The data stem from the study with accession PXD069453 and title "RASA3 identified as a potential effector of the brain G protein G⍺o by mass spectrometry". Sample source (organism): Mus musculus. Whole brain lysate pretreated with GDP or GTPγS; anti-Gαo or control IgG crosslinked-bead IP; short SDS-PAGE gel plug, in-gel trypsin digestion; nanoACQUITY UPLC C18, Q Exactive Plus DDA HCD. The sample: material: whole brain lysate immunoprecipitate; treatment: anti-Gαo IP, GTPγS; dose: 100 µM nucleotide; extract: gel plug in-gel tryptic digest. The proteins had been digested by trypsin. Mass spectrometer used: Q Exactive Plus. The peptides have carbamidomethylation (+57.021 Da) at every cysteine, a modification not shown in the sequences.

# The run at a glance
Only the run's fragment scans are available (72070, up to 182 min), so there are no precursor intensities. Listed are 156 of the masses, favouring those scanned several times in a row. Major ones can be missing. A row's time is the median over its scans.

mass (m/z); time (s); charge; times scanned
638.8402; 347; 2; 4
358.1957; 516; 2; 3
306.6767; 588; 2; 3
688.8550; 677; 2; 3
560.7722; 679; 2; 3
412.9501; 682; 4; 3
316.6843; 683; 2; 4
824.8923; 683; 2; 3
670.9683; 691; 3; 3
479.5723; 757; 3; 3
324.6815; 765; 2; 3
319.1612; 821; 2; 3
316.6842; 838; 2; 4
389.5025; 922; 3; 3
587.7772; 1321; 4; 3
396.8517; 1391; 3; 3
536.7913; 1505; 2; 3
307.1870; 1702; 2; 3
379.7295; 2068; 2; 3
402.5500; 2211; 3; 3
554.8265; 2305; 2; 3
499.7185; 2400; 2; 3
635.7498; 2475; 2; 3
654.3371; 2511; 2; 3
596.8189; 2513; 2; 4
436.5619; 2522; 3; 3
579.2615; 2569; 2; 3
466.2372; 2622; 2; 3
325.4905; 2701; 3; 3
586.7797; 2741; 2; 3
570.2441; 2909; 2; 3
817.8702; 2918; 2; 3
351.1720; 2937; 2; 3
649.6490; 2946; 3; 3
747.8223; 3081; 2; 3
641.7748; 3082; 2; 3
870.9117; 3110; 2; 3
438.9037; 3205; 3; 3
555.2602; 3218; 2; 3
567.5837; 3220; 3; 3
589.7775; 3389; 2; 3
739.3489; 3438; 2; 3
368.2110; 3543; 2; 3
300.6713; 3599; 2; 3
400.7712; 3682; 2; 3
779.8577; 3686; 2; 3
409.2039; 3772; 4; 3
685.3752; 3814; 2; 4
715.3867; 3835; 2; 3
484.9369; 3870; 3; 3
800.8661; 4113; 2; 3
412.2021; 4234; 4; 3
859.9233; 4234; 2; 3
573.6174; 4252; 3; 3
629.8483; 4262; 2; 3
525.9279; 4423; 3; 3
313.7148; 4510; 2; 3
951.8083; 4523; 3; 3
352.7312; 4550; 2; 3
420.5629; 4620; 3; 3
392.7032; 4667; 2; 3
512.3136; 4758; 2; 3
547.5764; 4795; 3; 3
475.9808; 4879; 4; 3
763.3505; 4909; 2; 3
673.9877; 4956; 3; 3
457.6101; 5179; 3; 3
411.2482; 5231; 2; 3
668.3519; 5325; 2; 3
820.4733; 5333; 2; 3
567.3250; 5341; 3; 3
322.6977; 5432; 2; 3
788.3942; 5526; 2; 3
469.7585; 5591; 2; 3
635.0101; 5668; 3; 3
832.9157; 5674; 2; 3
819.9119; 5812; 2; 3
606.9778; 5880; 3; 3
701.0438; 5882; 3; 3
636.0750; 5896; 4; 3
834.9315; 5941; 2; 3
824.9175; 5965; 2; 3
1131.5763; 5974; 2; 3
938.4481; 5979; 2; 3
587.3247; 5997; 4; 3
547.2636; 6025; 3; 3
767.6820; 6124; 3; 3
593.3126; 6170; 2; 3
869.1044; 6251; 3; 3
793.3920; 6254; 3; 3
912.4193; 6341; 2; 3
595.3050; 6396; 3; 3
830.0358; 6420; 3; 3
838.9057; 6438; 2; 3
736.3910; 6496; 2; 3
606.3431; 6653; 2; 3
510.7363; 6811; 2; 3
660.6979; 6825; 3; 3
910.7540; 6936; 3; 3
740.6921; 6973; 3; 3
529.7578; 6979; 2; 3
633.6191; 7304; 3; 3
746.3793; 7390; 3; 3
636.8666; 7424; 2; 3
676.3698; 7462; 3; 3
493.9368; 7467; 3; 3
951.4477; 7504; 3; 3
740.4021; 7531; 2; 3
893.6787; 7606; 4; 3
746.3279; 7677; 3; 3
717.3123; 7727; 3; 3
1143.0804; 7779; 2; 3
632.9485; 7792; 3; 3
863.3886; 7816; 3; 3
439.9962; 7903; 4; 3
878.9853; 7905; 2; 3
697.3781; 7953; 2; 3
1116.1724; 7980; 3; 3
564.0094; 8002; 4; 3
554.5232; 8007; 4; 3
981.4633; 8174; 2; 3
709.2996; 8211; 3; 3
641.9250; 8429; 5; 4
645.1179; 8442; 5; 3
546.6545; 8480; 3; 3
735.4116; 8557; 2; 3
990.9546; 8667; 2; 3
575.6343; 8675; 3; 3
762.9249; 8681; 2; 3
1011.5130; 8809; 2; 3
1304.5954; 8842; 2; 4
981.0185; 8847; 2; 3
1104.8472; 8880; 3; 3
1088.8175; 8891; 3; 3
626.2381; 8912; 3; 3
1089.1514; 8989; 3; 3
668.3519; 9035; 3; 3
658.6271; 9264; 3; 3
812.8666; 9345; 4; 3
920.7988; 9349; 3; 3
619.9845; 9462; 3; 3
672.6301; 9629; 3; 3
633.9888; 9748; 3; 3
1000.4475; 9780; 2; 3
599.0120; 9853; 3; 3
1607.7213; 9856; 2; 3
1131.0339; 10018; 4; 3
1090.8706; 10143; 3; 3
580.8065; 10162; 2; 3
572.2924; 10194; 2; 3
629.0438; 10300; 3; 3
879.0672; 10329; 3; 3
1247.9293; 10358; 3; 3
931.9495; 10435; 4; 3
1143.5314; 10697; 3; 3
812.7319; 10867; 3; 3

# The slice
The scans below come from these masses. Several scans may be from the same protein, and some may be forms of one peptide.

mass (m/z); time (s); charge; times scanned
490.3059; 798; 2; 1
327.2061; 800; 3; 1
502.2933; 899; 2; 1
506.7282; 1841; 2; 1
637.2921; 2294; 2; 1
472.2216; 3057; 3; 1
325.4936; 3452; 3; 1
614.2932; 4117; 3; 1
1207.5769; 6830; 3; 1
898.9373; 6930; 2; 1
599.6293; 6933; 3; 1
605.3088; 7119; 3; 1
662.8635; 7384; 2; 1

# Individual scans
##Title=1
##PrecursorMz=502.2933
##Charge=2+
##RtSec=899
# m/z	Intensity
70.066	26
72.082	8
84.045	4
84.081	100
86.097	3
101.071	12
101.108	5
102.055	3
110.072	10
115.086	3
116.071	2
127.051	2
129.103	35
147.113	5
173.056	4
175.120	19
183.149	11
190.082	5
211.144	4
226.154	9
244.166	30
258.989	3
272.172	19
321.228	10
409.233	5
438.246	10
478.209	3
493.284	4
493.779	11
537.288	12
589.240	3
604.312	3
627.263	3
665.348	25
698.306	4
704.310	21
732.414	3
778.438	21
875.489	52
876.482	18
Likeliest peptide: KPLQQHPR
Confidence in the match: confident, 99%
Could also be: none found
Protein: Sorbin and SH3 domain-containing protein 1 (Sorbs1, Q62417)
Fragment ions: imm. P at 70.066, imm. Q-NH3 at 84.045, imm. K-NH3 at 84.081, imm. L/I at 86.097, imm. Q at 101.071, a(1) at 101.108, imm. H at 110.072, y(1) at 175.120, int PL-CO at 183.149, int PL at 211.144, b(2) at 226.154, y(2) at 272.172, b(3)-H2O at 321.228, y(3) at 409.233, y(7)²⁺ at 438.246, parent-H2O²⁺ at 493.284, parent-NH3²⁺ at 493.779, y(4) at 537.288, y(5) at 665.348, b(6) at 732.414, y(6) at 778.438, y(7) at 875.489

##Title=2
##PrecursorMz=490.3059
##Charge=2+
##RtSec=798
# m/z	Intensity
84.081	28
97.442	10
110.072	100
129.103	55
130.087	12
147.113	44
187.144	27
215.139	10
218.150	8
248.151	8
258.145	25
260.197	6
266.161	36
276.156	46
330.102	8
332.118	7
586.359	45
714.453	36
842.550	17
Likeliest peptide: HKKPLSAAK
Confidence in the match: confident, 99%
Could also be: none found
Protein: Sorbin and SH3 domain-containing protein 1 (Sorbs1, Q62417)
Fragment ions: imm. K-NH3 at 84.081, imm. H at 110.072, y(1)-H2O at 129.103, y(1)-NH3 at 130.087, y(1) at 147.113, y(2) at 218.150, b(2)-H2O at 248.151, b(2) at 266.161, y(6) at 586.359, y(7) at 714.453, y(8) at 842.550

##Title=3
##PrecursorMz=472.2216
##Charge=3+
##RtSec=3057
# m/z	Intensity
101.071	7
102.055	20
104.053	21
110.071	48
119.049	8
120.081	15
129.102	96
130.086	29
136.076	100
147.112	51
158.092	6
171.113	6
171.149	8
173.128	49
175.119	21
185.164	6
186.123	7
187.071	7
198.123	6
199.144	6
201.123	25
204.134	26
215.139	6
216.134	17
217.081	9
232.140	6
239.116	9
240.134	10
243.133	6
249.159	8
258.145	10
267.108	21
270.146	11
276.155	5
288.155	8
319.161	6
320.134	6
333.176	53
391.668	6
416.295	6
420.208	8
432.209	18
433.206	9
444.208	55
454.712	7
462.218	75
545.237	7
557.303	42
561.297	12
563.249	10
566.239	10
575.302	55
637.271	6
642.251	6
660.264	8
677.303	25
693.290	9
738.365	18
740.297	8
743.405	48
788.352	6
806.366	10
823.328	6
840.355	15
Likeliest peptide: SKSEMNYIEGEK
Confidence in the match: confident, 99%
Could also be: none found
Protein: Sorbin and SH3 domain-containing protein 1 (Sorbs1, Q62417)
Fragment ions: imm. E at 102.055, imm. M at 104.053, y(1)-H2O at 129.102, y(1)-NH3 at 130.086, imm. Y at 136.076, y(1) at 147.112, int EG at 187.071, b(2)-H2O at 198.123, int IE-CO at 215.139, b(2) at 216.134, int SE at 217.081, int IE at 243.133, y(2)-H2O at 258.145, y(2) at 276.155, y(5)²⁺ at 288.155, y(3) at 333.176, b(4) at 432.209, y(4)-H2O at 444.208, y(4) at 462.218, b(5)-H2O at 545.237, b(5) at 563.249, y(5) at 575.302, b(6)-NH3 at 660.264, y(6) at 738.365, b(7)-NH3 at 823.328, b(7) at 840.355

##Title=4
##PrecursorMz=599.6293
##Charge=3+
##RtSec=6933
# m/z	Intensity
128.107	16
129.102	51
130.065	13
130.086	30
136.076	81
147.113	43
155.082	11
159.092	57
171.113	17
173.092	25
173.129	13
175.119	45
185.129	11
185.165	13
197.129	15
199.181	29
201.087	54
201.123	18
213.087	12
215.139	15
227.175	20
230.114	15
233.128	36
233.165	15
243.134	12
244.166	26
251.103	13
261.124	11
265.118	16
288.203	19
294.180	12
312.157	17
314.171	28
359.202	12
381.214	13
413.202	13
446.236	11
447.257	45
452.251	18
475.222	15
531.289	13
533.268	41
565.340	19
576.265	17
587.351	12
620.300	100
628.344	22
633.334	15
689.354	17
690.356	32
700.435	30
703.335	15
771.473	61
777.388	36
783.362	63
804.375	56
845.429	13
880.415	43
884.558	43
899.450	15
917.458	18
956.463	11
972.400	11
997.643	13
Likeliest peptide: TPVDYIDLPYSSSPSR
Confidence in the match: confident, 99%
Could also be: none found
Protein: Sorbin and SH3 domain-containing protein 1 (Sorbs1, Q62417)
Fragment ions: imm. Y at 136.076, a(2) at 171.113, y(1) at 175.119, int PVD at 312.157, y(3) at 359.202, b(4) at 413.202, y(4) at 446.236, int PVDY at 475.222, y(5) at 533.268, b(5) at 576.265, y(6) at 620.300, b(6) at 689.354, y(7) at 783.362, b(7) at 804.375, y(8) at 880.415, b(8)-H2O at 899.450, b(8) at 917.458

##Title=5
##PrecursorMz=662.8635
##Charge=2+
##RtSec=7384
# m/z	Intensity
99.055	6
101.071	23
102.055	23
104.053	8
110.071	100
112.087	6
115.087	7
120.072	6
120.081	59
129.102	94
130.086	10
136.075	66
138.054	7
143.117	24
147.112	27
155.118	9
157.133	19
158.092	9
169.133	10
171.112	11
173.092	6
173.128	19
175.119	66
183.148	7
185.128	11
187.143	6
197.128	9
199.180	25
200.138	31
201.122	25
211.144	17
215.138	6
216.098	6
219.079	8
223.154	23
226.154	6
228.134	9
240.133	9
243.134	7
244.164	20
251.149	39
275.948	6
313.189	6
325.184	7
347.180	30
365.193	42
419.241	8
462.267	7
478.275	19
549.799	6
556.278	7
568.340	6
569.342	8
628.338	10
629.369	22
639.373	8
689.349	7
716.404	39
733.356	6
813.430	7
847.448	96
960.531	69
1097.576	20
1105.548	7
Likeliest peptide: NIHLMSPLPFR
Confidence in the match: confident, 99%
Could also be: none found
Protein: Sorbin and SH3 domain-containing protein 1 (Sorbs1, Q62417)
Fragment ions: imm. M at 104.053, imm. H at 110.071, imm. R-NH3 at 112.087, imm. F at 120.081, y(1)-NH3 at 158.092, y(1) at 175.119, int PL-CO at 183.148, a(2) at 200.138, int PL at 211.144, int MS at 219.079, int IH-CO at 223.154, b(2) at 228.134, int IH at 251.149, b(3)-H2O at 347.180, b(3) at 365.193, y(3) at 419.241, b(4) at 478.275, y(5) at 629.369, y(6) at 716.404, y(7) at 847.448, y(8) at 960.531, y(9) at 1097.576

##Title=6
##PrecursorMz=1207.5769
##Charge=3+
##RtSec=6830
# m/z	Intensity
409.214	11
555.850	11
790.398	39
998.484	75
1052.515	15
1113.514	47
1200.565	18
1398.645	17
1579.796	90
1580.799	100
Likeliest peptide: SPSANSPQSSAVSPTPDITSEPPGYIYSSNFHAVK with an M+1 precursor
Confidence in the match: possible, 60%
Could also be: none found
Protein: Sorbin and SH3 domain-containing protein 1 (Sorbs1, Q62417), if the peptide is right
Fragment ions: y(14)²⁺ at 790.398, y(9) at 1052.515, b(12) at 1113.514, b(15) at 1398.645, y(14) at 1579.796, y(14) M+1 at 1580.799

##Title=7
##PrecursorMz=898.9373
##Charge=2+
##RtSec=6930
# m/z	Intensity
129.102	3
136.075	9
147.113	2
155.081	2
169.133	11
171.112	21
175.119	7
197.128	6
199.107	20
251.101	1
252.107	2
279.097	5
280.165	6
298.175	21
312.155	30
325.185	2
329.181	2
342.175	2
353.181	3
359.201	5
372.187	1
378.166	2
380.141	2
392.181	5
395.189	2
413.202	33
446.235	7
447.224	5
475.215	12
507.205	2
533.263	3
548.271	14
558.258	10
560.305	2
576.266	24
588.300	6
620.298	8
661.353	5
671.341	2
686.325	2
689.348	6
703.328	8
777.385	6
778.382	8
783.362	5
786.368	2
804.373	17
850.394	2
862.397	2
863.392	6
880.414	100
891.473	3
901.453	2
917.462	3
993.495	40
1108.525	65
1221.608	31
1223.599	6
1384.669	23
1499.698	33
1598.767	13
The same neutral mass as scan 4, at another charge and at about the same time. Shared peaks include that scan's b(8), y(1), y(3), y(4), y(5), y(6), y(7) and y(8).
Likeliest peptide: TPVDYIDLPYSSSPSR
Confidence in the match: confident, 99%
Could also be: none found
Protein: Sorbin and SH3 domain-containing protein 1 (Sorbs1, Q62417)
Fragment ions: imm. Y at 136.075, int PV-CO at 169.133, a(2) at 171.112, y(1) at 175.119, int PV at 197.128, b(2) at 199.107, int YS at 251.101, int DY at 279.097, b(3)-H2O at 280.165, b(3) at 298.175, int PVD at 312.155, y(3)-NH3 at 342.175, y(3) at 359.201, int VDY at 378.166, int DYI at 392.181, b(4)-H2O at 395.189, b(4) at 413.202, y(4) at 446.235, int PVDY at 475.215, int DYID at 507.205, y(5) at 533.263, a(5) at 548.271, b(5)-H2O at 558.258, b(5) at 576.266, int PVDYI at 588.300, y(6) at 620.298, a(6) at 661.353, b(6)-H2O at 671.341, b(6) at 689.348, int PVDYID at 703.328, y(7) at 783.362, b(7)-H2O at 786.368, b(7) at 804.373, y(8)-H2O at 862.397, y(8)-NH3 at 863.392, y(8) at 880.414, b(8) at 917.462, y(9) at 993.495, y(10) at 1108.525, y(11) at 1221.608, y(12) at 1384.669, y(13) at 1499.698, y(14) at 1598.767

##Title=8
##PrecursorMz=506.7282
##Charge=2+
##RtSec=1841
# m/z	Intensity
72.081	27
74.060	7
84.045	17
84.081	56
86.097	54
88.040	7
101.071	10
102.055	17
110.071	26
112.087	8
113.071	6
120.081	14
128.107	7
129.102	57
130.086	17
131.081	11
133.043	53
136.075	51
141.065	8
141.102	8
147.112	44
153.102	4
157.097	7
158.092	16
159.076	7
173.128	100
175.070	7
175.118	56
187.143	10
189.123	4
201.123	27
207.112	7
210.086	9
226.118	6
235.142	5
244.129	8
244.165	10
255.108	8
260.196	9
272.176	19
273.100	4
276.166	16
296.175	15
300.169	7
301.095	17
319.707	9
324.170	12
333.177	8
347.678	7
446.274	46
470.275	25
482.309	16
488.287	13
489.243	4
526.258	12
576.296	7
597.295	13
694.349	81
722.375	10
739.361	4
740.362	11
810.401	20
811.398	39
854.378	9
Likeliest peptide: GTCPASYTR
Confidence in the match: confident, 99%
Could also be: none found
Protein: Sorbin and SH3 domain-containing protein 1 (Sorbs1, Q62417)
Fragment ions: imm. T at 74.060, imm. R-NH3 at 112.087, a(2) at 131.081, imm. C(cam) at 133.043, imm. Y at 136.075, b(2)-H2O at 141.065, y(1)-NH3 at 158.092, b(2) at 159.076, y(1) at 175.118, y(2) at 276.166, b(3)-H2O at 301.095, y(6)²⁺ at 347.678, y(4) at 526.258, y(5) at 597.295, y(6) at 694.349, y(7) at 854.378

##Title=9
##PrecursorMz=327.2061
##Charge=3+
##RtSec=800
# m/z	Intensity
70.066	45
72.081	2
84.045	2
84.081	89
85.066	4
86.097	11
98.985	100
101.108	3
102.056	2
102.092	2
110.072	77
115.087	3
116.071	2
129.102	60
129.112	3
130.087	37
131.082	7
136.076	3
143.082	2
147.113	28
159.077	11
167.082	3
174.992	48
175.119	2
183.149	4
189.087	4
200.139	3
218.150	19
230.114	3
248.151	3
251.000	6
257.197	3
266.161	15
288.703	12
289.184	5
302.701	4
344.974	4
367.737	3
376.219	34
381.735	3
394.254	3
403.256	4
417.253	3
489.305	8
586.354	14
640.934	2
The same neutral mass as scan 2, in a different charge state and at about the same time. Shared peaks include scan 2's b(2), y(1), y(2) and y(6).
Likeliest peptide: HKKPLSAAK
Confidence in the match: confident, 99%
Could also be: none found
Protein: Sorbin and SH3 domain-containing protein 1 (Sorbs1, Q62417)
Fragment ions: imm. P at 70.066, imm. K-NH3 at 84.081, imm. L/I at 86.097, imm. K at 101.108, imm. H at 110.072, int AA-CO at 115.087, y(1)-H2O at 129.102, y(1)-NH3 at 130.087, int SA-CO at 131.082, int AA at 143.082, y(1) at 147.113, int SA at 159.077, y(2)-H2O at 200.139, y(2) at 218.150, int SAA at 230.114, b(2)-H2O at 248.151, int KK at 257.197, b(2) at 266.161, y(3) at 289.184, b(5)²⁺ at 302.701, y(4) at 376.219, b(7)²⁺ at 381.735, b(3) at 394.254, b(8)²⁺ at 417.253, y(5) at 489.305, y(6) at 586.354

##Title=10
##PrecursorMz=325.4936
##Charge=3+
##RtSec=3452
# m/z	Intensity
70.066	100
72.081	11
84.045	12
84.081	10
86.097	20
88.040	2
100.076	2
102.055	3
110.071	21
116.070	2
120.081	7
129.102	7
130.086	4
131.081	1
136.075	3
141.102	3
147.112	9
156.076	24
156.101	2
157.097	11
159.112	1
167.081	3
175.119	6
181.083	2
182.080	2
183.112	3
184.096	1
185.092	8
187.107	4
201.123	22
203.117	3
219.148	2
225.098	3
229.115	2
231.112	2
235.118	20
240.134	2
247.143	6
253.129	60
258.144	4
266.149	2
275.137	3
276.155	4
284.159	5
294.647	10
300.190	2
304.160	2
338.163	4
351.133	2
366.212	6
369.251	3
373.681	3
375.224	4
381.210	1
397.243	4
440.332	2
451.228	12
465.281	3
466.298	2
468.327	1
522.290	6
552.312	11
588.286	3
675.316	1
Likeliest peptide: DLASHFER
Confidence in the match: confident, 99%
Could also be: none found
Protein: Sorbin and SH3 domain-containing protein 1 (Sorbs1, Q62417)
Fragment ions: imm. E-H2O at 84.045, imm. L/I at 86.097, a(1) at 88.040, imm. E at 102.055, imm. H at 110.071, imm. F at 120.081, y(1) at 175.119, a(2) at 201.123, b(2) at 229.115, y(4)²⁺ at 294.647, y(2) at 304.160, y(5)²⁺ at 338.163, y(6)²⁺ at 373.681, y(3) at 451.228, y(4) at 588.286, y(5) at 675.316

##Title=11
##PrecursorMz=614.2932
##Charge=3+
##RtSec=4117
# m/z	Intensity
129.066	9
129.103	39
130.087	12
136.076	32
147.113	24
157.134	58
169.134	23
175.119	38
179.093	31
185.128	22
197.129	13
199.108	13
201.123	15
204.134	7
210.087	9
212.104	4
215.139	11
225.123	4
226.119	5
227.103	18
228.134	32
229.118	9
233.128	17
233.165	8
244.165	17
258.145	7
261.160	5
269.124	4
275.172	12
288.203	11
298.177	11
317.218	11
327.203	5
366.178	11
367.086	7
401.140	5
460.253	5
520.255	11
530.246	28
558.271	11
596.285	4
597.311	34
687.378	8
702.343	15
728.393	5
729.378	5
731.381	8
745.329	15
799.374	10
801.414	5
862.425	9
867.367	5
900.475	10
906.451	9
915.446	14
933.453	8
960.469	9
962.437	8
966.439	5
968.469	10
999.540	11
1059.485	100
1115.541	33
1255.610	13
Likeliest peptide: AINN(+0.98)GNPVPYSDHGLDR with an M+1 precursor
Confidence in the match: likely, 65%
Could also be: AIN(+0.98)NGNPVPYSDHGLDR with an M+1 precursor, unlikely, 10%; AINNGN(+0.98)PVPYSDHGLDR with an M+1 precursor, unlikely, 10%
Protein: Sorbin and SH3 domain-containing protein 1 (Sorbs1, Q62417)
Fragment ions (top candidate): imm. Y at 136.076, a(2) at 157.134, y(1) at 175.119, b(2) at 185.128, int GNP at 269.124, int NN(+0.98)GN at 401.140, y(4) at 460.253, y(9)²⁺ at 530.246, y(5) at 597.311, y(7) at 799.374, y(8) at 962.437, y(9) at 1059.485, y(11) at 1255.610

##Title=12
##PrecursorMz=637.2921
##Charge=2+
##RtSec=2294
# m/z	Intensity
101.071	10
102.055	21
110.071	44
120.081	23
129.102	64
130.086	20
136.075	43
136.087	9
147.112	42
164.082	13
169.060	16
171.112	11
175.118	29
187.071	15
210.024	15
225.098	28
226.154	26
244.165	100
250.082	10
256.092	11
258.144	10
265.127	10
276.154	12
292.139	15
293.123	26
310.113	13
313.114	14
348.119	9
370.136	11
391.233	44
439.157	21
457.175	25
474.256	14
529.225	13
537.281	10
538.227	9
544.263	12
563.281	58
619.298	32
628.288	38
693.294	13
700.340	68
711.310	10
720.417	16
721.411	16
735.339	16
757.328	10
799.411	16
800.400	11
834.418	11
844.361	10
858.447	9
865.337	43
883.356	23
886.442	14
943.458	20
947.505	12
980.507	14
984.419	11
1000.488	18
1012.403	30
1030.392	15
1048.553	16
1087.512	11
Likeliest peptide: EGSGGSVHGDFPK
Confidence in the match: confident, 99%
Could also be: none found
Protein: Sorbin and SH3 domain-containing protein 1 (Sorbs1, Q62417)
Fragment ions: a(1) at 102.055, imm. H at 110.071, imm. F at 120.081, y(1)-H2O at 129.102, y(1)-NH3 at 130.086, y(1) at 147.112, b(2)-H2O at 169.060, b(2) at 187.071, y(2)-H2O at 226.154, y(2) at 244.165, b(3)-H2O at 256.092, int HGD at 310.113, b(4)-H2O at 313.114, b(5)-H2O at 370.136, y(3) at 391.233, b(6)-H2O at 457.175, y(11)²⁺ at 544.263, y(5) at 563.281, parent-H2O²⁺ at 628.288, b(8)-H2O at 693.294, y(6) at 700.340, b(8) at 711.310, y(7) at 799.411, b(10)-H2O at 865.337, b(10) at 883.356, y(8) at 886.442, y(9) at 943.458, y(10) at 1000.488, b(11)-H2O at 1012.403, y(11) at 1087.512

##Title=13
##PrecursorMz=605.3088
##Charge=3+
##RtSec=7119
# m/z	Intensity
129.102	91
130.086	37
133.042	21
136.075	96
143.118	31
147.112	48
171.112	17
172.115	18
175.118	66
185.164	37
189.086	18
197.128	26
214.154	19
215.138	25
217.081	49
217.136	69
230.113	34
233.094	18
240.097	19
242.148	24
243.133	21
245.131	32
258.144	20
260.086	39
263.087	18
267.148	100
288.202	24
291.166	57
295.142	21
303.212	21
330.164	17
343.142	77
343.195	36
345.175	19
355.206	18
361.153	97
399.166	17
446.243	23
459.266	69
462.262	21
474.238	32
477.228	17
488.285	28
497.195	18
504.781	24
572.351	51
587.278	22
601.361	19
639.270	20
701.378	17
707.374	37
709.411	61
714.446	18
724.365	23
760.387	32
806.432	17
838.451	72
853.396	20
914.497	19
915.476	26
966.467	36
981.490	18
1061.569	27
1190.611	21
Likeliest peptide: FFSELEFGRPTNLEK
Confidence in the match: probable, 90%
Could also be: none found
Protein: Sorbin and SH3 domain-containing protein 1 (Sorbs1, Q62417)
Fragment ions: y(1)-H2O at 129.102, y(1)-NH3 at 130.086, y(1) at 147.112, y(2)-H2O at 258.144, a(2) at 267.148, b(2) at 295.142, y(6) at 701.378, y(13)²⁺ at 760.387, y(8) at 914.497, y(9) at 1061.569, y(10) at 1190.611

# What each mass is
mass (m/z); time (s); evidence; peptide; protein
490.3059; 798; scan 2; HKKPLSAAK; Sorbs1
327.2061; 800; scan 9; HKKPLSAAK; Sorbs1
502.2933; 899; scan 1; KPLQQHPR; Sorbs1
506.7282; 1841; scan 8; GTCPASYTR; Sorbs1
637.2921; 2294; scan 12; EGSGGSVHGDFPK; Sorbs1
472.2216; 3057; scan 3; SKSEMNYIEGEK; Sorbs1
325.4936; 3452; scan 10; DLASHFER; Sorbs1
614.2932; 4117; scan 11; AINN(+0.98)GNPVPYSDHGLDR with an M+1 precursor (uncertain); Sorbs1
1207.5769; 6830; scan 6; SPSANSPQSSAVSPTPDITSEPPGYIYSSNFHAVK with an M+1 precursor (uncertain); Sorbs1, if the peptide is right
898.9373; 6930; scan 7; TPVDYIDLPYSSSPSR; Sorbs1
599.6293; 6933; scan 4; TPVDYIDLPYSSSPSR; Sorbs1
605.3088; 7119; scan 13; FFSELEFGRPTNLEK; Sorbs1
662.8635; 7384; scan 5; NIHLMSPLPFR; Sorbs1

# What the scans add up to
- Scans 1, 2, 3, 4, 5, 7, 8, 9, 10, 11, 12 and 13: 10 peptides of Sorbin and SH3 domain-containing protein 1 (Sorbs1, Q62417). These scans cover residues 268-279, 359-373, 509-517, 646-653, 789-801, 809-817, 848-858, 861-868, 936-952 and 1189-1204 of its 1290 residues. Scan 6 may belong here too.